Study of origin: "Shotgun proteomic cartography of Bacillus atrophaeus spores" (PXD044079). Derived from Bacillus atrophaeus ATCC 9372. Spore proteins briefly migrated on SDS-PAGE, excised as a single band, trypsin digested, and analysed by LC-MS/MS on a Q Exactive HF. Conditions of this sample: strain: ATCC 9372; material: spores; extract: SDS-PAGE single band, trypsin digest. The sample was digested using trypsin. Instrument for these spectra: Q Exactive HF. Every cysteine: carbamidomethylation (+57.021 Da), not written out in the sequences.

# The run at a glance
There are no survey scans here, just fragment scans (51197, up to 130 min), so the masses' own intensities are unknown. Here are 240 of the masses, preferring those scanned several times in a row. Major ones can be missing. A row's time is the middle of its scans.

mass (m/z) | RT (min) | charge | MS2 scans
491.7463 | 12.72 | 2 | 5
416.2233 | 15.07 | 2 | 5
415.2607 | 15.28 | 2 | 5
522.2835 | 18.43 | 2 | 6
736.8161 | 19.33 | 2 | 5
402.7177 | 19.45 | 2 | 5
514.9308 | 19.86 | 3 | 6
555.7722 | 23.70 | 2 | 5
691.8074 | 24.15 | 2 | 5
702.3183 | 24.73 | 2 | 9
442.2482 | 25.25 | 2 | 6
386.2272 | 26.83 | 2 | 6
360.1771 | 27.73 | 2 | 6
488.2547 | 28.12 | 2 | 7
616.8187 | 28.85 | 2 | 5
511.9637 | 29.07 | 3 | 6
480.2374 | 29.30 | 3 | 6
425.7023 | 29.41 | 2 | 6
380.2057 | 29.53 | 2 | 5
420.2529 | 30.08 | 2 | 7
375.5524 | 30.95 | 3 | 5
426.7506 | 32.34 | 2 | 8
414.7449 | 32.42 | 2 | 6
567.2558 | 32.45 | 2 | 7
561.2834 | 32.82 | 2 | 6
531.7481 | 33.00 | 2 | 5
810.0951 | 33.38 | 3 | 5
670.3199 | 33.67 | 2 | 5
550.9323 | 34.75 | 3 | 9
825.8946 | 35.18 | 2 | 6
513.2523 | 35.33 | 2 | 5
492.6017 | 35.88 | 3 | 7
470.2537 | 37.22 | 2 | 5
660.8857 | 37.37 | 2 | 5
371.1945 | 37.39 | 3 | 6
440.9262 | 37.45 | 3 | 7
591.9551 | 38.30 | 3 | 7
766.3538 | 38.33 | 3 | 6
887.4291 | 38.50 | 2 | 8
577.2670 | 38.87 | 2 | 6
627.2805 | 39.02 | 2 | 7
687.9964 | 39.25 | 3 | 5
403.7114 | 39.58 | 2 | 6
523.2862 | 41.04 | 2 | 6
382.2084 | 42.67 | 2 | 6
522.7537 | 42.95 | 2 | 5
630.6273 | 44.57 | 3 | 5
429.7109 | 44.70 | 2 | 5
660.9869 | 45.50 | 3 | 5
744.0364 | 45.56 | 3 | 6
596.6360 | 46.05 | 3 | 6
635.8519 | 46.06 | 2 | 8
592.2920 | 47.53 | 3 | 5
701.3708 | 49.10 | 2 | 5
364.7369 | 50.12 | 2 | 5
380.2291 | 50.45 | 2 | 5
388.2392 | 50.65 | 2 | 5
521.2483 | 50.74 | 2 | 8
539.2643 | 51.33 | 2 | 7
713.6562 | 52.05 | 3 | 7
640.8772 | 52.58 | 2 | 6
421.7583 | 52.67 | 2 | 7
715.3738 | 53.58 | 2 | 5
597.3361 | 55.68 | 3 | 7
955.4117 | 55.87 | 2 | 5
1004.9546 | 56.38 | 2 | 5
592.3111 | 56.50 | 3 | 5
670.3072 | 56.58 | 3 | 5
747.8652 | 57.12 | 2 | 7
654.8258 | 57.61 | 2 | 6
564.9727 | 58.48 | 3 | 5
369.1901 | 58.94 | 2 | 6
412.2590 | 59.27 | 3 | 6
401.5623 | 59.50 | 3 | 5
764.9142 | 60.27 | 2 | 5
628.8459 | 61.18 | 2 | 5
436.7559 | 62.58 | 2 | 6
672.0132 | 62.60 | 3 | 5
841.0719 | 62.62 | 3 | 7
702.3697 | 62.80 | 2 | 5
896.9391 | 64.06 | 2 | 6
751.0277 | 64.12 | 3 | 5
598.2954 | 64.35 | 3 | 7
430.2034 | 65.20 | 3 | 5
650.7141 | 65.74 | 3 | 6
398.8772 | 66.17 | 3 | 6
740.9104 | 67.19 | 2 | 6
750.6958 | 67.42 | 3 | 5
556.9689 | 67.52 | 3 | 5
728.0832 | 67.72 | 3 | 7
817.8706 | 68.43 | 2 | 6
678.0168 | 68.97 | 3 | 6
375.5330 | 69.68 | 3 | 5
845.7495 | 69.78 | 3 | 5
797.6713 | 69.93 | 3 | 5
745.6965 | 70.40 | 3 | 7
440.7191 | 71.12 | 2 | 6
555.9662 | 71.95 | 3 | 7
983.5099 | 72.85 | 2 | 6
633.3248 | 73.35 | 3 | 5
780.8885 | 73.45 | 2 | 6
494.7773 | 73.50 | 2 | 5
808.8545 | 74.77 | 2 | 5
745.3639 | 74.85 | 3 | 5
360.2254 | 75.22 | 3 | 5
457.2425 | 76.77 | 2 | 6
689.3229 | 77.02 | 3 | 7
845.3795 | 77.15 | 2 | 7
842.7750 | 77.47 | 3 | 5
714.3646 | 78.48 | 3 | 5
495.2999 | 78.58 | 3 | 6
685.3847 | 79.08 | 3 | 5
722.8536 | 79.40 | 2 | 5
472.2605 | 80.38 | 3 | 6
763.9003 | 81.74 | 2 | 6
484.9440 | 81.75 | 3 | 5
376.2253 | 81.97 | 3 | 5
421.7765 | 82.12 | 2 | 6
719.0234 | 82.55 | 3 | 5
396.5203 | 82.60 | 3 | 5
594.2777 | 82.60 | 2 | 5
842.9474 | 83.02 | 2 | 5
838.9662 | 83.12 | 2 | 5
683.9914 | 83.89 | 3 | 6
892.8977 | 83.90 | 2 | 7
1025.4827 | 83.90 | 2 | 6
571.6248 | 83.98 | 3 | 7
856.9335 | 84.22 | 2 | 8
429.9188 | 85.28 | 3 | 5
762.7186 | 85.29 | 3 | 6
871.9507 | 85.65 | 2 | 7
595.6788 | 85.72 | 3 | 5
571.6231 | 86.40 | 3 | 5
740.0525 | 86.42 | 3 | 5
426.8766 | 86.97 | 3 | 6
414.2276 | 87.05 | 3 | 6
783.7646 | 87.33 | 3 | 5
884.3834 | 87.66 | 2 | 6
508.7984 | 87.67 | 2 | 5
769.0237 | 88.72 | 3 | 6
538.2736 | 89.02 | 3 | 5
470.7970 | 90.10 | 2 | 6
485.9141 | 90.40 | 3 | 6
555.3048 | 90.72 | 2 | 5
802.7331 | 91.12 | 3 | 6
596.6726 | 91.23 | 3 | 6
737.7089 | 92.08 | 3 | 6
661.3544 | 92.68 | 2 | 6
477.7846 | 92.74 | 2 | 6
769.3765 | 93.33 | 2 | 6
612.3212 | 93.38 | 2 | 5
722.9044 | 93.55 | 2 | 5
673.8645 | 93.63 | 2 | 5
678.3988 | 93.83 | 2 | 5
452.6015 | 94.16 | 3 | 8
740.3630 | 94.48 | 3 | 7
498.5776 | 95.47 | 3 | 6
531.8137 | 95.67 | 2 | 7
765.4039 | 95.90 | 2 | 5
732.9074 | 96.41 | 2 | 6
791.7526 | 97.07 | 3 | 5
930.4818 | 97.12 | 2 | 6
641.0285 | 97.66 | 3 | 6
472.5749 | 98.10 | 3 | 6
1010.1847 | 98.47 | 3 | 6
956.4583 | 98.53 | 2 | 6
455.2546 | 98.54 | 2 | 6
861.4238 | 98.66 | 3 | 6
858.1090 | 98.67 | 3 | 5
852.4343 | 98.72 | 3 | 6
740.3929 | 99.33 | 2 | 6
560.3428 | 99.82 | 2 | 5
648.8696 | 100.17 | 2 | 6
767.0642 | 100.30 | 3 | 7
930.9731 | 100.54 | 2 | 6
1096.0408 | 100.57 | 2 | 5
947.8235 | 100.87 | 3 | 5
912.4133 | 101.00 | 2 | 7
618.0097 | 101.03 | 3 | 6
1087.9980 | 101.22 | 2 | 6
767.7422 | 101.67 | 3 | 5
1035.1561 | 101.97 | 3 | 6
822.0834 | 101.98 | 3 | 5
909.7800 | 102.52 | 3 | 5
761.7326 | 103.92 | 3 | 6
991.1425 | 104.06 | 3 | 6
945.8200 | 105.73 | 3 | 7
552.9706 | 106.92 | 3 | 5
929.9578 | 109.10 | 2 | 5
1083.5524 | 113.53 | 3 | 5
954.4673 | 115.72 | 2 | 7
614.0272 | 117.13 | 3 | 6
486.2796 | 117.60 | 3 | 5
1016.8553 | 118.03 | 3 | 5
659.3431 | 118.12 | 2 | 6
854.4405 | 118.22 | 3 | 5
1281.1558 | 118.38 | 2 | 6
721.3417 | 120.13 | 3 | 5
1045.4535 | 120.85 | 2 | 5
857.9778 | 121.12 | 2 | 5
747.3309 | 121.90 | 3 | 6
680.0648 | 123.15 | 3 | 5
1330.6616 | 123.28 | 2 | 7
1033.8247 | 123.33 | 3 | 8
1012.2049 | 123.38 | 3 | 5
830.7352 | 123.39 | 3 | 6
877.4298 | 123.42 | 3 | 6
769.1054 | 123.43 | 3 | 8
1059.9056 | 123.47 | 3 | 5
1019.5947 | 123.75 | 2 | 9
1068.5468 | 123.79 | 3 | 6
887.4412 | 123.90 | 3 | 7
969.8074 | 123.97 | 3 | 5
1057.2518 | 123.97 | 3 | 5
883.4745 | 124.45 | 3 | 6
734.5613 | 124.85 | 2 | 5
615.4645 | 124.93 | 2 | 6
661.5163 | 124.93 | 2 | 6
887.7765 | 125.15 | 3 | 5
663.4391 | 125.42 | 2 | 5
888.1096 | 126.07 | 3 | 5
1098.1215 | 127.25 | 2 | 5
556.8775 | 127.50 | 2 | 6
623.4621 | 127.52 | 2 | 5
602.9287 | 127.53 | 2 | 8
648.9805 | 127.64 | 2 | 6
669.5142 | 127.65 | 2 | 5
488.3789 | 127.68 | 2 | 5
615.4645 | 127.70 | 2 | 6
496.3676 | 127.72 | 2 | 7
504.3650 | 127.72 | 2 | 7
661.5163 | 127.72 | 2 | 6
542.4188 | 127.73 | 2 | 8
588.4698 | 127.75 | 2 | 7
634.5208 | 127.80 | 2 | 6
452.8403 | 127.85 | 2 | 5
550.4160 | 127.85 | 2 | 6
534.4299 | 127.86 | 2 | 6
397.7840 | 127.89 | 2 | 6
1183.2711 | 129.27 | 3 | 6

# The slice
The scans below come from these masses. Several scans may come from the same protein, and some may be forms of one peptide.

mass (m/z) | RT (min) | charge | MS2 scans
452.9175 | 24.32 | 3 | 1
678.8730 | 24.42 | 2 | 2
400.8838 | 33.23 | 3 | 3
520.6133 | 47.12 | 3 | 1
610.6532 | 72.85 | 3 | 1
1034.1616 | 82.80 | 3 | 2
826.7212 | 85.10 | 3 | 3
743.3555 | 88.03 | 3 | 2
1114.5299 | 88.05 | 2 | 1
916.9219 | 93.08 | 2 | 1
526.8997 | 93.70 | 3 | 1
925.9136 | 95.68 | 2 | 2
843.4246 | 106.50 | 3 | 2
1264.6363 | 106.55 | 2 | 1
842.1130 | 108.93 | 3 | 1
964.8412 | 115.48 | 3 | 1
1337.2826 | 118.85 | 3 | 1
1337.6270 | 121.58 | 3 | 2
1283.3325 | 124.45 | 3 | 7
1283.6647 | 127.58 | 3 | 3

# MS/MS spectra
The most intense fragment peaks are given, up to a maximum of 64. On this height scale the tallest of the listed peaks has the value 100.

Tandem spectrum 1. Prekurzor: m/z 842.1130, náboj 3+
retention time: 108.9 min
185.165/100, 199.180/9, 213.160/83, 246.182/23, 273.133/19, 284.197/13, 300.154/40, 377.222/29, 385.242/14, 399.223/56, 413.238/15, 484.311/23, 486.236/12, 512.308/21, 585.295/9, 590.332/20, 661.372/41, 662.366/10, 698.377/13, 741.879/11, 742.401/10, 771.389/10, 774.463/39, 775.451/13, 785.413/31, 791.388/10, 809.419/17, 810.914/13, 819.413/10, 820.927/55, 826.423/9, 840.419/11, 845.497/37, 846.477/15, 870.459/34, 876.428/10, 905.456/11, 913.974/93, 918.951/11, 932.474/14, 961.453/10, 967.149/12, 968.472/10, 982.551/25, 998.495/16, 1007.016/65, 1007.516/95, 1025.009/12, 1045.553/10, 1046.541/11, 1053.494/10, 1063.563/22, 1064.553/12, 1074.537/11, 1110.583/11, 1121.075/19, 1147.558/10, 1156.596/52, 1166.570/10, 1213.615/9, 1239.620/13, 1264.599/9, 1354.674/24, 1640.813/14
Labelled peaks: y2 (246.182), y3 (377.222), y5 (590.332), y6 (661.372), y7 (774.463), y8 (845.497), y9 (982.551), y12 (1354.674), y13++ (741.879), y15 (1640.813), y15++ (820.927), y16++ (870.459), y17++ (913.974), y18++ (1007.016), y19++ (1063.563), y20++ (1121.075), y21++ (1156.596), b2 (213.160), b3 (284.197), b4 (399.223), b5 (512.308), b6 (698.377), b7 (785.413), b15++ (840.419), b17++ (932.474), b19++ (1025.009), b20++ (1074.537), y17-NH3++ (905.456), y18-NH3++ (998.495), a2 (185.165), a5 (484.311), LAD internal (300.154), LADL internal (413.238), ADLW internal (486.236), y18++ M+1 (1007.516)
Best candidate: VLADLWSVASKDEQHAIANVMVK (confident)
Source protein: YmfJ (BATR1942_06245, A0ABN3Z8P2)

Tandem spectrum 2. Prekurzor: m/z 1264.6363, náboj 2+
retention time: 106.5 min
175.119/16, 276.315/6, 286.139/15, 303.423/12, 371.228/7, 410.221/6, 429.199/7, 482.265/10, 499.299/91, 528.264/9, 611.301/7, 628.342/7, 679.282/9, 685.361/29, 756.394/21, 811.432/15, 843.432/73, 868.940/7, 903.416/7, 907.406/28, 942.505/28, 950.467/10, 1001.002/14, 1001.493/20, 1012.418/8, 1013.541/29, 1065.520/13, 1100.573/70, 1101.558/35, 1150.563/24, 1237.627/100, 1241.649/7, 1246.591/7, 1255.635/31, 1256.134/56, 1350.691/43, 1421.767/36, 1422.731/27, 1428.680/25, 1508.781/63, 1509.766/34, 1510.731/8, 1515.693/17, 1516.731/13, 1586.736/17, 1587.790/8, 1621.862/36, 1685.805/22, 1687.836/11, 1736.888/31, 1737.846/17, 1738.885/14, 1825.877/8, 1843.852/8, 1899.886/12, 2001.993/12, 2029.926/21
Labelled peaks: y1 (175.119), y4 (499.299), y5 (628.342), y6 (685.361), y7 (756.394), y8 (843.432), y9 (942.505), y10 (1013.541), y11 (1100.573), y12 (1237.627), y13 (1350.691), y14 (1421.767), y15 (1508.781), y16 (1621.862), y16++ (811.432), y17 (1736.888), y17++ (868.940), y18++ (950.467), y19++ (1001.002), y20++ (1065.520), y22++ (1150.563), b3 (286.139), b5 (528.264), b8 (907.406), b13 (1428.680), b16 (1685.805), y4-NH3 (482.265), b6-H2O (611.301), b18-H2O (1825.877), p-H2O++ (1255.635), p-NH3++ (1256.134), EGLE internal (429.199)
Best candidate: VEGLETYDLSALHSAVSAGEPLNR (confident)
Source protein: Acyl-coenzyme A synthetase (BATR1942_12515, A0ABM5LZX6)

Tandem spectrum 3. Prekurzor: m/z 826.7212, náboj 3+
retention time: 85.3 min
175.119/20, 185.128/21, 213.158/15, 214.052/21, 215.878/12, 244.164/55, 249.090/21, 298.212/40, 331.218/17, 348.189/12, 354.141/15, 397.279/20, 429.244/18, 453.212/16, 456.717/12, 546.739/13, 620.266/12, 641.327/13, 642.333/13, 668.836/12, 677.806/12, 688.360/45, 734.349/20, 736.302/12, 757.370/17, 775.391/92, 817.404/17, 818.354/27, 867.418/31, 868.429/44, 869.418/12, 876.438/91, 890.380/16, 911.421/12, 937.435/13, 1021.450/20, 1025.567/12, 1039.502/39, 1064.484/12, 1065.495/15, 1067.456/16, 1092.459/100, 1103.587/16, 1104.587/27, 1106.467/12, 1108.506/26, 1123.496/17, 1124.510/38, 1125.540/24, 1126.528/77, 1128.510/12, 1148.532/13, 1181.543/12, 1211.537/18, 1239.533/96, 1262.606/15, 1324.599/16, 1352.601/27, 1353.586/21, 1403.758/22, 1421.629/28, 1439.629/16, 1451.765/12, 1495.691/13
Labelled peaks: y2 (244.164), y4 (429.244), y7 (688.360), y8 (775.391), y9 (876.438), y10 (1039.502), y11 (1126.528), b8 (890.380), b10 (1092.459), b11 (1239.533), b11++ (620.266), b12 (1352.601), b13 (1439.629), b13-H2O (1421.629), a11 (1211.537), FLS internal (348.189)
Best candidate: TADTTREDMAFLSYTSGTTGQPK (probable)
Source protein: Acyl-coenzyme A synthetase (BATR1942_12515, A0ABM5LZX6)

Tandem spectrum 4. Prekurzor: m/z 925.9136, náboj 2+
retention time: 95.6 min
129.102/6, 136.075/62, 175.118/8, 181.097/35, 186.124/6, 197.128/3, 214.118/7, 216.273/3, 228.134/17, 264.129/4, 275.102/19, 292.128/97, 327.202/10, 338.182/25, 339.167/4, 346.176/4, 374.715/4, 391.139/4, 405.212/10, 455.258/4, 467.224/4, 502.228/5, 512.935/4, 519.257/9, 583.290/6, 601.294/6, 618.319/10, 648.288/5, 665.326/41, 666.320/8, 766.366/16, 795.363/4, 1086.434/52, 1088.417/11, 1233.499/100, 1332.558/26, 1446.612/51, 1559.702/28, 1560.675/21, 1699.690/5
Labelled peaks: y1 (175.118), y2 (338.182), y3 (467.224), y5 (665.326), y6 (766.366), y8 (1086.434), y9 (1233.499), y10 (1332.558), y11 (1446.612), y12 (1559.702), b2 (292.128), b3 (405.212), b4 (519.257), b5 (618.319), y5-NH3 (648.288), b2-NH3 (275.102), b4-NH3 (502.228), b5-NH3 (601.294), NV-CO internal (186.124), NV internal (214.118), IN internal (228.134), INV internal (327.202), QINV internal (455.258), immonium Y (136.075)
Best candidate: YQINVFCCTPTEYR (confident)
Source protein: Acyl-coenzyme A synthetase (BATR1942_12515, A0ABM5LZX6)

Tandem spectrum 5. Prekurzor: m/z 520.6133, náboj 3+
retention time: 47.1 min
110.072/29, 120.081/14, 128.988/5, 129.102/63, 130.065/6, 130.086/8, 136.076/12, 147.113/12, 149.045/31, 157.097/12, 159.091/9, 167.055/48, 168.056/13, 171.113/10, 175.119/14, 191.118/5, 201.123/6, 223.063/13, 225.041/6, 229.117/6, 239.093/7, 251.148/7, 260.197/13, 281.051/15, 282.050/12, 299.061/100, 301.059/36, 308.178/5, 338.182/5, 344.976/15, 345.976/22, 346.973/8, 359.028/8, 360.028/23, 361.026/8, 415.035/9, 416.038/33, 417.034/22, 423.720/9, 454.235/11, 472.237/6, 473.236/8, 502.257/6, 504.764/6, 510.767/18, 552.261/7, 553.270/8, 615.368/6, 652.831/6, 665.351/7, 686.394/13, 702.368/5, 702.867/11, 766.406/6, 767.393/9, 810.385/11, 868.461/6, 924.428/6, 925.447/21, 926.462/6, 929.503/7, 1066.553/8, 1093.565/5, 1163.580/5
Labelled peaks: y1 (147.113), y2 (260.197), y5 (615.368), y6 (686.394), y8 (929.503), y9 (1066.553), y11++ (652.831), y12++ (702.368), b2 (157.097), b9++ (473.236), b11 (1163.580), y1-NH3 (130.086), a2 (129.102), VHT internal (338.182), immonium H (110.072), immonium F (120.081), immonium W (159.091)
Best candidate: GVVHTHGWAFAHLK (confident)
Source protein: Acyl-coenzyme A synthetase (BATR1942_12515, A0ABM5LZX6)

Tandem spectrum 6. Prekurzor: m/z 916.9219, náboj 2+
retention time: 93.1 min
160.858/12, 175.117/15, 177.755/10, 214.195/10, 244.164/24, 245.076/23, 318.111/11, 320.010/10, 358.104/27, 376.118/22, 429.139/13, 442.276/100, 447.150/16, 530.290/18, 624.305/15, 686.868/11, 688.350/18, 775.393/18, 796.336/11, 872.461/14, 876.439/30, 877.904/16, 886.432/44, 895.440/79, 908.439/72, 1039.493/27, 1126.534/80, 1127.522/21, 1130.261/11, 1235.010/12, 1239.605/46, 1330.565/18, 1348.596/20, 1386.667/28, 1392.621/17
Against scan 3, the neutral mass is about 645.31 Da lighter. Recurring here: that scan's y2, y7, y8, y9, y10 and y11. Moved by the same mass: scan 3's b10 to 447.150 (b4 here).
Labelled peaks: y2 (244.164), y5 (530.290), y7 (688.350), y8 (775.393), y9 (876.439), y10 (1039.493), y11 (1126.534), y12 (1239.605), y13 (1386.667), b2 (245.076), b3 (376.118), b4 (447.150), b3-H2O (358.104), b4-H2O (429.139), DMA internal (318.111)
Best candidate: EDMAFLSYTSGTTGQPK (confident)
Source protein: Acyl-coenzyme A synthetase (BATR1942_12515, A0ABM5LZX6)

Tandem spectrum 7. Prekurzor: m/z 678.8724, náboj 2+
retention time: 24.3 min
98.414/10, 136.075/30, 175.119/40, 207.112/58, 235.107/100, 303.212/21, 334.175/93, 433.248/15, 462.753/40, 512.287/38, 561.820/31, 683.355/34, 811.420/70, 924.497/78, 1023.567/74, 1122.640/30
Labelled peaks: y1 (175.119), y2 (303.212), y5 (683.355), y6 (811.420), y7 (924.497), y7++ (462.753), y8 (1023.567), y8++ (512.287), y9 (1122.640), y9++ (561.820), b2 (235.107), b3 (334.175), b4 (433.248), a2 (207.112), immonium Y (136.075)
Best candidate: AYVVLQNHEKR (confident)
Source protein: Acyl-coenzyme A synthetase (BATR1942_12515, A0ABM5LZX6)

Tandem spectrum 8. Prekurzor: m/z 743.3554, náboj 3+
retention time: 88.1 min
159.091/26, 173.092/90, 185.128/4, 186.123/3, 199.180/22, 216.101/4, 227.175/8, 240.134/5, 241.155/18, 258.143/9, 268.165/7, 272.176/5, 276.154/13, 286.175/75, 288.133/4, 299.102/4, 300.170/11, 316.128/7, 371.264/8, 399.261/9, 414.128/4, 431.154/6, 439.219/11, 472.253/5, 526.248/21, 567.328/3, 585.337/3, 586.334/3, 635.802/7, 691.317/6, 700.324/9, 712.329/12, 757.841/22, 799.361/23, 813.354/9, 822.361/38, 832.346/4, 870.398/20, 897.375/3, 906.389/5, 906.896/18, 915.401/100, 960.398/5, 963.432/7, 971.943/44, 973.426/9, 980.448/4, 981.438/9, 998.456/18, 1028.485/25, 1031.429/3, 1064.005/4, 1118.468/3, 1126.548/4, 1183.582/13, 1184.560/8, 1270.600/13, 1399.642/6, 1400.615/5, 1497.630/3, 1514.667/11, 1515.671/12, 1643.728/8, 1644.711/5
Labelled peaks: y2 (276.154), y3 (439.219), y4 (526.248), y5 (712.329), y6 (799.361), y7 (870.398), y8 (998.456), y9 (1126.548), y10 (1183.582), y11 (1270.600), y11++ (635.802), y12 (1399.642), y12++ (700.324), y13 (1514.667), y13++ (757.841), y14 (1643.728), y14++ (822.361), y15++ (915.401), y16++ (971.943), y17++ (1028.485), y18++ (1064.005), b2 (173.092), b3 (286.175), b4 (399.261), b5 (585.337), y2-H2O (258.143), y8-H2O (980.448), y8-NH3 (981.438), y12-H2O++ (691.317), y13-NH3 (1497.630), y14-H2O++ (813.354), y15-H2O++ (906.389), y15-NH3++ (906.896), y16-NH3++ (963.432), b3-H2O (268.165), b5-H2O (567.328), a4 (371.264), AL internal (185.128), GK internal (186.123), LL-CO internal (199.180), LL internal (227.175), LW-CO internal (272.176), WE-CO internal (288.133), LW internal (300.170), WE internal (316.128), WED internal (431.154), immonium W (159.091), y13 M+1 (1515.671)
Best candidate: TALLWEDESGKQASWSYEK (confident)
Source protein: Acyl-coenzyme A synthetase (BATR1942_12515, A0ABM5LZX6)

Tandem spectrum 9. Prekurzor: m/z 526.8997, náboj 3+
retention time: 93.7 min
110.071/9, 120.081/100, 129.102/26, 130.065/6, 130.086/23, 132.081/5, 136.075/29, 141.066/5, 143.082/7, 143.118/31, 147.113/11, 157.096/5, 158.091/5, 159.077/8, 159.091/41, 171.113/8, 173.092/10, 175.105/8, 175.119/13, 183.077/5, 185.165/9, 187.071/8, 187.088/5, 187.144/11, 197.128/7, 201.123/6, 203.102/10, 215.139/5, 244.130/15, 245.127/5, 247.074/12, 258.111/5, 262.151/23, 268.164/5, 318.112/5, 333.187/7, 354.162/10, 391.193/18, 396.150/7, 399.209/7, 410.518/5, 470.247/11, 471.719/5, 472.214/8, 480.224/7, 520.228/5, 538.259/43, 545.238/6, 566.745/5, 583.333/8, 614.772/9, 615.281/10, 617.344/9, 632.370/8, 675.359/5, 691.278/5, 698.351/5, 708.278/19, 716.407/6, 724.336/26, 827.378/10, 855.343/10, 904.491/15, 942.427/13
Labelled peaks: y1 (175.119), y2 (262.151), y3 (391.193), y4 (538.259), y5 (724.336), b2 (244.130), b3++ (187.088), b6 (708.278), b7 (855.343), y1-NH3 (158.091), y2-NH3 (245.127), y5-NH3++ (354.162), immonium F (120.081), immonium Y (136.075), immonium W (159.091)
Best candidate: KDEDGYFWFESR (confident)
Source protein: Acyl-coenzyme A synthetase (BATR1942_12515, A0ABM5LZX6)
Probably co-isolated: GIMDAFDEDIHSAR (3+), giving b2 (171.113), y3 (333.187), y4 (470.247), y6 (698.351), y8 (942.427)

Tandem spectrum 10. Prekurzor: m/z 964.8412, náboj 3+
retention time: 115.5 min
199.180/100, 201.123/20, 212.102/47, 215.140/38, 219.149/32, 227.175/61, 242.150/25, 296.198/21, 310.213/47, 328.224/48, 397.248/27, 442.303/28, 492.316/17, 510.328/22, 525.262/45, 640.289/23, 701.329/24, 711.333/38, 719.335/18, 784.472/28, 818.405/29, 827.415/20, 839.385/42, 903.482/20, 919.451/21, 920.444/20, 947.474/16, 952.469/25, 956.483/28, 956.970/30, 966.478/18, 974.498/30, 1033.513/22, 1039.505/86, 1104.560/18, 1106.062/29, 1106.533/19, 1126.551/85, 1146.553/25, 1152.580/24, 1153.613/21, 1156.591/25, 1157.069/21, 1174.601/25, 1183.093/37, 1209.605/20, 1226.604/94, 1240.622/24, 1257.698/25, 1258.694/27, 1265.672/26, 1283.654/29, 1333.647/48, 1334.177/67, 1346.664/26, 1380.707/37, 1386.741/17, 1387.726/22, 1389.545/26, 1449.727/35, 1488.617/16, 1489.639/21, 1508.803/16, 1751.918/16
Labelled peaks: y5 (525.262), y6 (640.289), y7 (711.333), y8 (839.385), y9 (952.469), y10 (1039.505), y11 (1152.580), y12 (1265.672), y13 (1380.707), y14 (1508.803), y16 (1751.918), y19++ (1033.513), y21++ (1126.551), y22++ (1183.093), y23++ (1226.604), y25++ (1333.647), b2 (227.175), b3 (328.224), b3-H2O (310.213), b5-H2O (510.328), a2 (199.180), LS internal (201.123), IT internal (215.140), IQ internal (242.150)
Best candidate: LITLSIGENEAGWKDLLSIQADGSSFK (confident)
Source protein: Acyl-coenzyme A synthetase (BATR1942_12515, A0ABM5LZX6)

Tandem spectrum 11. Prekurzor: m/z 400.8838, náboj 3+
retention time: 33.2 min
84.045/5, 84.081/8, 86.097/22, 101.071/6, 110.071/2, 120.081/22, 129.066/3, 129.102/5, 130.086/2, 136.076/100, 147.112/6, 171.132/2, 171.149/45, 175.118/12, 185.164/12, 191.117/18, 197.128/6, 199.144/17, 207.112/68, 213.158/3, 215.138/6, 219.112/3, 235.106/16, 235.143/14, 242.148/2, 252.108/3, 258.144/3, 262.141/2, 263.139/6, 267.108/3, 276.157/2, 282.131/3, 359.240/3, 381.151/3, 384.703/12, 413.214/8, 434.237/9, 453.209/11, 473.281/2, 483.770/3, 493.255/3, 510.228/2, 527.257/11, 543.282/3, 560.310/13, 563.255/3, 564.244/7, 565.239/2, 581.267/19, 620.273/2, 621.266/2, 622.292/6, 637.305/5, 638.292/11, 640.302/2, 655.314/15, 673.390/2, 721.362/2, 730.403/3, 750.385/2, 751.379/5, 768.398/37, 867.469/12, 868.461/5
Relative to scan 7, this peptide measures about 156.10 Da lighter. The peaks in common include that scan's b2. Shifted by that mass, divided by the ion's charge: that scan's y2 to 147.112 (y1 here), y5 to 527.257 (y4 here), y6 to 655.314 (y5 here), y7 to 768.398 (y6 here), y7++ to 384.703 (y6++ here).
Labelled peaks: y1 (147.112), y2 (276.157), y3 (413.214), y3++ (207.112), y4 (527.257), y5 (655.314), y6 (768.398), y6++ (384.703), y7 (867.469), y7++ (434.237), y8++ (483.770), b2 (235.106), y1-H2O (129.102), y1-NH3 (130.086), y2-H2O (258.144), y4-NH3 (510.228), y5-H2O (637.305), y5-NH3 (638.292), y6-H2O (750.385), y6-NH3 (751.379), VV-CO internal (171.149), VL-CO internal (185.164), VV internal (199.144), VL internal (213.158), YV-CO internal (235.143), LQ internal (242.148), NH internal (252.108), YV internal (263.139), HE internal (267.108), NHE internal (381.151), LQNH internal (493.255), immonium E-H2O (84.045), immonium K-NH3 (84.081), immonium L/I (86.097), immonium Q (101.071), immonium H (110.071), immonium Y (136.076)
Best candidate: AYVVLQNHEK (confident)
Source protein: Acyl-coenzyme A synthetase (BATR1942_12515, A0ABM5LZX6)

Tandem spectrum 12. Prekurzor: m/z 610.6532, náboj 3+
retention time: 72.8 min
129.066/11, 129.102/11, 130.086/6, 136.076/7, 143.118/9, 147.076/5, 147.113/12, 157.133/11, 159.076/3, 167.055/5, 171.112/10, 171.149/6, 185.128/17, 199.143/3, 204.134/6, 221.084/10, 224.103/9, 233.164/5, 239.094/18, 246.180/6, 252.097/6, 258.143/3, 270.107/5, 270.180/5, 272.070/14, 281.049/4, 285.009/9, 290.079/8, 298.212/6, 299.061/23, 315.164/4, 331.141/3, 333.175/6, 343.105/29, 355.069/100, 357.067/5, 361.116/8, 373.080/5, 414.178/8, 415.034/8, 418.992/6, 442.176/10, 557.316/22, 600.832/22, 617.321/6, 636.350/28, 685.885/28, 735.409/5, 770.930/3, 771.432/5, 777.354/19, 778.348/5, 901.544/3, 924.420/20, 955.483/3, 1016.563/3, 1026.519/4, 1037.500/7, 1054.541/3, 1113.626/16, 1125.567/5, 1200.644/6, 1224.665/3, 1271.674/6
Labelled peaks: y1 (147.113), y2 (246.180), y8 (901.544), y9 (1016.563), y10 (1113.626), y10++ (557.316), y11 (1200.644), y11++ (600.832), y12 (1271.674), y12++ (636.350), y13++ (685.885), y14++ (735.409), y15++ (770.930), b2 (290.079), b3 (361.116), y1-H2O (129.102), y1-NH3 (130.086), b2-H2O (272.070), b3-H2O (343.105), b4-H2O (442.176), VAS internal (258.143), AVV internal (270.180), CAV internal (331.141), y15++ M+1 (771.432)
Best candidate: ECAVVASPDEIRGSIVK (confident)
Source protein: Acyl-coenzyme A synthetase (BATR1942_12515, A0ABM5LZX6)

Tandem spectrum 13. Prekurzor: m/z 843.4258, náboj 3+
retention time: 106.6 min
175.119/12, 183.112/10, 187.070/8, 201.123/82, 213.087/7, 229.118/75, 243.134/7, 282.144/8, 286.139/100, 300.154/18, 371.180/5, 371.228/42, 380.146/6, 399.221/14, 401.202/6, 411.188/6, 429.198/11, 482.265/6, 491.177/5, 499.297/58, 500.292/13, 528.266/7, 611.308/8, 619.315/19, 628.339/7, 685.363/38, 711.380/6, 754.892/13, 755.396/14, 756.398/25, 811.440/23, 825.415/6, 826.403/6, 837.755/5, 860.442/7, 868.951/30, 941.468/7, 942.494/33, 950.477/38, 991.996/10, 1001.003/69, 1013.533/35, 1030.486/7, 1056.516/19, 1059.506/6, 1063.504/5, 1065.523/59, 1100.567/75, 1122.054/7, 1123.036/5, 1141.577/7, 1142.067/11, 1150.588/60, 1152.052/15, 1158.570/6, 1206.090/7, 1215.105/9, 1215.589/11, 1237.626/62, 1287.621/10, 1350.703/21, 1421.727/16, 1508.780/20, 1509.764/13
Same neutral mass as scan 2, at another charge and at about the same time. The peaks in common include that scan's y13, y15, y16++, y17++, y18++, y19++, y20++ and y22++.
Labelled peaks: y1 (175.119), y4 (499.297), y5 (628.339), y6 (685.363), y7 (756.398), y9 (942.494), y10 (1013.533), y11 (1100.567), y12 (1237.626), y12++ (619.315), y13 (1350.703), y14 (1421.727), y14++ (711.380), y15 (1508.780), y15++ (754.892), y16++ (811.440), y17++ (868.951), y18++ (950.477), y19++ (1001.003), y20++ (1065.523), y21++ (1122.054), y22++ (1150.588), y23++ (1215.105), b2 (229.118), b3 (286.139), b4 (399.221), b5 (528.266), y4-NH3 (482.265), y8-H2O (825.415), y8-NH3 (826.403), y17-NH3++ (860.442), y18-H2O++ (941.468), y19-H2O++ (991.996), y20-H2O++ (1056.516), y22-H2O++ (1141.577), y22-NH3++ (1142.067), y23-H2O++ (1206.090), b6-H2O (611.308), a2 (201.123), a4 (371.228), p-NH3+++ (837.755), EG internal (187.070), LE internal (243.134), EGL-H2O internal (282.144), EGL internal (300.154), TYD internal (380.146), GLET internal (401.202), EGLE internal (429.198), y15++ M+1 (755.396)
Best candidate: VEGLETYDLSALHSAVSAGEPLNR (confident)
Source protein: Acyl-coenzyme A synthetase (BATR1942_12515, A0ABM5LZX6)

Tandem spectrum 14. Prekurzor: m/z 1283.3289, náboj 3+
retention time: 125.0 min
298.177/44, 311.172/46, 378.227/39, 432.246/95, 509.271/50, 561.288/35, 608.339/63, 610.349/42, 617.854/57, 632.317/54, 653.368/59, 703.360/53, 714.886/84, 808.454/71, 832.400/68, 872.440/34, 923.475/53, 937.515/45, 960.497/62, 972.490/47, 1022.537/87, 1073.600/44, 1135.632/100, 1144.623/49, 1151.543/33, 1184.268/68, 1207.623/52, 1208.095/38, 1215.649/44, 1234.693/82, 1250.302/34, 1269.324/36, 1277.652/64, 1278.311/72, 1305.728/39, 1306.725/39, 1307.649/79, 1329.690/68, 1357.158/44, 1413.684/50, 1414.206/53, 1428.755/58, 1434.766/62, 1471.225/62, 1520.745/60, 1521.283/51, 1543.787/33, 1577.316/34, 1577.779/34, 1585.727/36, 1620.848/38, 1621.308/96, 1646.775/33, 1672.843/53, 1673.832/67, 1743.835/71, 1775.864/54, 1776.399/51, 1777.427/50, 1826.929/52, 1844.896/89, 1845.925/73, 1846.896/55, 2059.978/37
Labelled peaks: y4 (432.246), y5 (561.288), y6 (632.317), y7 (703.360), y8 (832.400), y9 (960.497), y10 (1073.600), y11 (1144.623), y12 (1215.649), y13 (1329.690), y14 (1428.755), y14++ (714.886), y15 (1543.787), y16 (1672.843), y17++ (872.440), y18 (1844.896), y19++ (972.490), y23++ (1207.623), y25++ (1307.649), y26++ (1357.158), y28++ (1471.225), y29++ (1520.745), y30++ (1577.316), y31++ (1620.848), y34+++ (1184.268), y36+++ (1250.302), b3 (298.177), b5 (509.271), b6 (608.339), b8 (808.454), b10 (1022.537), b11 (1135.632), b12 (1234.693), b13 (1305.728), b14 (1434.766), y18-H2O (1826.929), p-NH3+++ (1277.652), PNV internal (311.172), b13 M+1 (1306.725), y16 M+1 (1673.832)
Best candidate: VPTPNVSLVDLVAELNQDVTAEDVNAALKEAAEGDLK (confident)
Source protein: Glyceraldehyde-3-phosphate dehydrogenase (BATR1942_14955, A0ABM5M1G9)

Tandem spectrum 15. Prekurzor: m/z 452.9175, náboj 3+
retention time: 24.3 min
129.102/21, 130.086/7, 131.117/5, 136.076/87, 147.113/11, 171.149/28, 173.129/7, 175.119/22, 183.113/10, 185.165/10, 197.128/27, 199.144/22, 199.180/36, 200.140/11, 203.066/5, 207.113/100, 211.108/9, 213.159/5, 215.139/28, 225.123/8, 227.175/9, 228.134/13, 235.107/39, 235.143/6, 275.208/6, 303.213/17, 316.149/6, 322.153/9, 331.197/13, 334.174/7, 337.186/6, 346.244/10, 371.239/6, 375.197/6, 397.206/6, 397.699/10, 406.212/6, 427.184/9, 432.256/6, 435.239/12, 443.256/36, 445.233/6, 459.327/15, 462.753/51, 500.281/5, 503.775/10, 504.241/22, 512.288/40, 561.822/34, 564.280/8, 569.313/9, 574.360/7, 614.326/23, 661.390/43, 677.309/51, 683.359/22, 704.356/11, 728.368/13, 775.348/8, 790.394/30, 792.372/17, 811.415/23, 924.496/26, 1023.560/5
The same neutral mass as scan 7, in a different charge state and at about the same time. The peaks in common include scan 7's y2, y5, y6, y7, y7++, y8, y8++ and y9++.
Labelled peaks: y1 (175.119), y2 (303.213), y3 (432.256), y4 (569.313), y5 (683.359), y6 (811.415), y6++ (406.212), y7 (924.496), y7++ (462.753), y8 (1023.560), y8++ (512.288), y9++ (561.822), b2 (235.107), b3 (334.174), y6-H2O++ (397.206), y6-NH3++ (397.699), y8-NH3++ (503.775), a2 (207.113), VV-CO internal (171.149), VL-CO internal (185.165), VV internal (199.144), VL internal (213.159), immonium Y (136.076)
Best candidate: AYVVLQNHEKR (confident)
Source protein: Acyl-coenzyme A synthetase (BATR1942_12515, A0ABM5LZX6)

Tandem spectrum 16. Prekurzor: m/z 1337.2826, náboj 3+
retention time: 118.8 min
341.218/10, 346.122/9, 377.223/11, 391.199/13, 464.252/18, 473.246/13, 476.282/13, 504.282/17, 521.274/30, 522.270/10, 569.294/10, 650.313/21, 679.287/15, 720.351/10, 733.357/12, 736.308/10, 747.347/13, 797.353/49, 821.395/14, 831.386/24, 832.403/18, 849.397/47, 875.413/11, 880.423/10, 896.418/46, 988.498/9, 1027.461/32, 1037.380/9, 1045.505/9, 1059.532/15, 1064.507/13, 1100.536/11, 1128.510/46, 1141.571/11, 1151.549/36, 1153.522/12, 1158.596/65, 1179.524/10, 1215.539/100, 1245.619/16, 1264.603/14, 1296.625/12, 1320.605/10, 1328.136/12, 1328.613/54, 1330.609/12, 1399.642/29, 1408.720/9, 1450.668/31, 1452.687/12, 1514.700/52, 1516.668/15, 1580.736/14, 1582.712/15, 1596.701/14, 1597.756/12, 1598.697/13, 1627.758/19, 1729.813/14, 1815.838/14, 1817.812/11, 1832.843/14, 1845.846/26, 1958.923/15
Labelled peaks: y3 (377.223), y4 (464.252), y5 (521.274), y6 (650.313), y7 (797.353), y8 (896.418), y9 (1027.461), y10 (1128.510), y11 (1215.539), y12 (1328.613), y13 (1399.642), y14 (1514.700), y15 (1627.758), y17 (1815.838), b4 (341.218), b5 (504.282), b7 (720.351), b8 (849.397), b10 (1059.532), b11 (1158.596), b12 (1245.619), b15 (1580.736), y7-CH4SO (733.357), y10-CH4SO (1064.507), b8-H2O (831.386), a5 (476.282), a8 (821.395), SEE internal (346.122), PLVSGD internal (569.294)
Best candidate: GILGYSEEPLVSGDYNGNQNSSTIDALSTMVM(+15.99)EGSMVK (confident)
Source protein: Glyceraldehyde-3-phosphate dehydrogenase (BATR1942_14955, A0ABM5M1G9)

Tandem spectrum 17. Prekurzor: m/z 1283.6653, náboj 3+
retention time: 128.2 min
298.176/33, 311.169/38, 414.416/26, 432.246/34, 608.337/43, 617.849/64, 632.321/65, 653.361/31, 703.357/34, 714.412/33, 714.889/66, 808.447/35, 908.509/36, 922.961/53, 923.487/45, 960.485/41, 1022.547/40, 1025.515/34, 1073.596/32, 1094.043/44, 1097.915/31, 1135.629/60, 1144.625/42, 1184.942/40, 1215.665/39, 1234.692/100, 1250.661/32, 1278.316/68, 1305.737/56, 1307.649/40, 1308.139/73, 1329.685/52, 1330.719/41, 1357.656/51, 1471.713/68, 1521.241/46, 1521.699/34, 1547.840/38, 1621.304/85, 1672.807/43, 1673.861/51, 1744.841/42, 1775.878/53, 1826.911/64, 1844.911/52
Against scan 14, the neutral mass is about 1.01 Da heavier. The peaks in common include scan 14's y9, y10, y11, y12, y13, y14++, y16 and y18. Moved by the same mass, divided by the ion's charge: that scan's y25++ to 1308.139, y26++ to 1357.656, y28++ to 1471.713, y29++ to 1521.241.
Labelled peaks: y4 (432.246), y6 (632.321), y7 (703.357), y9 (960.485), y10 (1073.596), y11 (1144.625), y12 (1215.665), y13 (1329.685), y14++ (714.889), y16 (1672.807), y18 (1844.911), y18++ (922.961), y21++ (1094.043), y25++ (1308.139), y26++ (1357.656), y28++ (1471.713), y29++ (1521.241), y31++ (1621.304), y35++ (1826.911), b3 (298.176), b6 (608.337), b8 (808.447), b10 (1022.547), b11 (1135.629), b12 (1234.692), b13 (1305.737), b15 (1547.840), PNV internal (311.169)
Best candidate: VPTPNVSLVDLVAELN(+0.98)QDVTAEDVNAALKEAAEGDLK (likely) or VPTPNVSLVDLVAELNQ(+0.98)DVTAEDVNAALKEAAEGDLK (unlikely)
The fragments leave the site open.
Source protein: Glyceraldehyde-3-phosphate dehydrogenase (BATR1942_14955, A0ABM5M1G9)

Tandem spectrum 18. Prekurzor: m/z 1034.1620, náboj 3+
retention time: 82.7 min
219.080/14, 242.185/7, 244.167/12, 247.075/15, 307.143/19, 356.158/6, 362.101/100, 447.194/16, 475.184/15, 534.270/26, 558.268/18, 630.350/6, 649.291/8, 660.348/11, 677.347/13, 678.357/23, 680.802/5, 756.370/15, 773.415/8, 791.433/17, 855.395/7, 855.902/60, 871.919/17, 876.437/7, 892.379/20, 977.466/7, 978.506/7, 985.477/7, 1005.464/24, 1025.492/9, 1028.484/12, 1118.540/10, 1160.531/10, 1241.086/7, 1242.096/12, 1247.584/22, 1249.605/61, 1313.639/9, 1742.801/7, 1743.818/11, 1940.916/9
Labelled peaks: y2 (307.143), y5 (534.270), y6 (649.291), y8 (892.379), y9 (1005.464), y10 (1118.540), y11 (1247.584), y16++ (871.919), y18 (1940.916), y24++ (1249.605), y25++ (1313.639), b2 (247.075), b3 (362.101), b4 (475.184), b11 (1160.531), y24-NH3++ (1241.086), a2 (219.080), p-NH3+++ (1028.484), IK internal (242.185), PGSMGK internal (558.268)
Best candidate: DMDIKPGSMGKPTPGNQVEIINEDGGICK (probable)
Source protein: Acyl-coenzyme A synthetase (BATR1942_12515, A0ABM5LZX6)

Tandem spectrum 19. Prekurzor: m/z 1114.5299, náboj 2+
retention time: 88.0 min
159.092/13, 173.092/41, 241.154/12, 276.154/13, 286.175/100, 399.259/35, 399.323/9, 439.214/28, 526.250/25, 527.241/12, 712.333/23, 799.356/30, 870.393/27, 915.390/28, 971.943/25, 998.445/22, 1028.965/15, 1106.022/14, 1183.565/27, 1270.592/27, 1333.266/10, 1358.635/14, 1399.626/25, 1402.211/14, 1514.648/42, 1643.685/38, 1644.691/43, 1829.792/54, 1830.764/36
The same neutral mass as scan 8, in a different charge state and at about the same time. Shared peaks include that scan's y7, y8, y10, y11, y12, y13, y15++ and y16++.
Labelled peaks: y2 (276.154), y3 (439.214), y4 (526.250), y5 (712.333), y6 (799.356), y7 (870.393), y8 (998.445), y10 (1183.565), y11 (1270.592), y12 (1399.626), y13 (1514.648), y14 (1643.685), y15 (1829.792), y15++ (915.390), y16++ (971.943), b2 (173.092), b3 (286.175), b4 (399.259), b12 (1358.635), p-NH3++ (1106.022), immonium W (159.092), y14 M+1 (1644.691)
Best candidate: TALLWEDESGKQASWSYEK (confident)
Source protein: Acyl-coenzyme A synthetase (BATR1942_12515, A0ABM5LZX6)

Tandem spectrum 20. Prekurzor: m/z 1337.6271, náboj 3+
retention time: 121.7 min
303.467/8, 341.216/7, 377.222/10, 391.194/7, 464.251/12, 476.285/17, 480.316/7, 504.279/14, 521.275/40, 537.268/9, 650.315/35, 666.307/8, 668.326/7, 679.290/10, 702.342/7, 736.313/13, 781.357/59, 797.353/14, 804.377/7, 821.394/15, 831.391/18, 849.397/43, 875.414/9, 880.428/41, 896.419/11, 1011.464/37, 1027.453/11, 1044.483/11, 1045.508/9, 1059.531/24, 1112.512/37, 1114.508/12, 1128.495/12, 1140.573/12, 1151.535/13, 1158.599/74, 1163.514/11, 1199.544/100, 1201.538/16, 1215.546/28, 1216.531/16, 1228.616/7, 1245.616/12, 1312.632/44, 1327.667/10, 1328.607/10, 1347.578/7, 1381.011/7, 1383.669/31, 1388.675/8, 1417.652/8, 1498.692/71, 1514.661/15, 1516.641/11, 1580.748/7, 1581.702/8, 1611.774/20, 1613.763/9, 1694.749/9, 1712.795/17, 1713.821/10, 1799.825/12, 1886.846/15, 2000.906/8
Labelled peaks: y3 (377.222), y4 (464.251), y5 (521.275), y6 (650.315), y7 (781.357), y8 (880.428), y9 (1011.464), y10 (1112.512), y11 (1199.544), y12 (1312.632), y13 (1383.669), y14 (1498.692), y15 (1611.774), y19 (2000.906), b4 (341.216), b5 (504.279), b8 (849.397), b7-H2O (702.342), b8-H2O (831.391), a5 (476.285)
Best candidate: GILGYSEEP(+15.99)LVSGDYNGNQNSSTIDALSTMVMEGSMVK as its M+1 isotope (likely) or GILGYSEEPLVSGDYNGNQNSSTIDALSTM(+15.99)VMEGSMVK as its M+1 isotope (unlikely) or GILGYSEEPLVSGDYN(+0.98)GNQNSSTIDALSTM(+15.99)VMEGSMVK (unlikely)
Source protein: Glyceraldehyde-3-phosphate dehydrogenase (BATR1942_14955, A0ABM5M1G9)

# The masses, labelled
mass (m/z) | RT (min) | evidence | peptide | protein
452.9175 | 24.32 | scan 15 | AYVVLQNHEKR | Acyl-coenzyme A synthetase (A0ABM5LZX6)
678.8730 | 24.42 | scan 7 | AYVVLQNHEKR | Acyl-coenzyme A synthetase (A0ABM5LZX6)
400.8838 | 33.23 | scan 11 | AYVVLQNHEK | Acyl-coenzyme A synthetase (A0ABM5LZX6)
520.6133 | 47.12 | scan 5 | GVVHTHGWAFAHLK | Acyl-coenzyme A synthetase (A0ABM5LZX6)
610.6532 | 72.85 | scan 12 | ECAVVASPDEIRGSIVK | Acyl-coenzyme A synthetase (A0ABM5LZX6)
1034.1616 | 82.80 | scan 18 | DMDIKPGSMGKPTPGNQVEIINEDGGICK | Acyl-coenzyme A synthetase (A0ABM5LZX6)
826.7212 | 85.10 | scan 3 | TADTTREDMAFLSYTSGTTGQPK | Acyl-coenzyme A synthetase (A0ABM5LZX6)
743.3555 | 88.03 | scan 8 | TALLWEDESGKQASWSYEK | Acyl-coenzyme A synthetase (A0ABM5LZX6)
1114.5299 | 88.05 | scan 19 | TALLWEDESGKQASWSYEK | Acyl-coenzyme A synthetase (A0ABM5LZX6)
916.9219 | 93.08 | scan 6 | EDMAFLSYTSGTTGQPK | Acyl-coenzyme A synthetase (A0ABM5LZX6)
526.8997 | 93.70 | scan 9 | KDEDGYFWFESR | Acyl-coenzyme A synthetase (A0ABM5LZX6)
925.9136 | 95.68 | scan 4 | YQINVFCCTPTEYR | Acyl-coenzyme A synthetase (A0ABM5LZX6)
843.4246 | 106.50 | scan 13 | VEGLETYDLSALHSAVSAGEPLNR | Acyl-coenzyme A synthetase (A0ABM5LZX6)
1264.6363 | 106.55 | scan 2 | VEGLETYDLSALHSAVSAGEPLNR | Acyl-coenzyme A synthetase (A0ABM5LZX6)
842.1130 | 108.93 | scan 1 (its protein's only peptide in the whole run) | VLADLWSVASKDEQHAIANVMVK | YmfJ (A0ABN3Z8P2) (rests on one peptide)
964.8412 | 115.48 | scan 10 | LITLSIGENEAGWKDLLSIQADGSSFK | Acyl-coenzyme A synthetase (A0ABM5LZX6)
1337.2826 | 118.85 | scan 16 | GILGYSEEPLVSGDYNGNQNSSTIDALSTMVM(+15.99)EGSMVK | Glyceraldehyde-3-phosphate dehydrogenase (A0ABM5M1G9)
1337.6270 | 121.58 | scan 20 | GILGYSEEP(+15.99)LVSGDYNGNQNSSTIDALSTMVMEGSMVK as its M+1 isotope (modification uncertain) | Glyceraldehyde-3-phosphate dehydrogenase (A0ABM5M1G9)
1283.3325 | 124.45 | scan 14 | VPTPNVSLVDLVAELNQDVTAEDVNAALKEAAEGDLK | Glyceraldehyde-3-phosphate dehydrogenase (A0ABM5M1G9)
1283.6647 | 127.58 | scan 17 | VPTPNVSLVDLVAELN(+0.98)QDVTAEDVNAALKEAAEGDLK (site uncertain) | Glyceraldehyde-3-phosphate dehydrogenase (A0ABM5M1G9)

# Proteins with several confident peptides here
- Scans 2, 3, 4, 5, 6, 7, 8, 9, 10, 11, 12, 13, 15, 18 and 19: 12 peptides of Acyl-coenzyme A synthetase (BATR1942_12515, A0ABM5LZX6). These scans cover residues 29-47, 137-200, 260-273, 278-301, 333-361, 405-416 and 445-472 of its 531 residues.
- Scans 14, 16, 17 and 20: 2 peptides of Glyceraldehyde-3-phosphate dehydrogenase (BATR1942_14955, A0ABM5M1G9). These scans cover residues 234-308 of its 335 residues.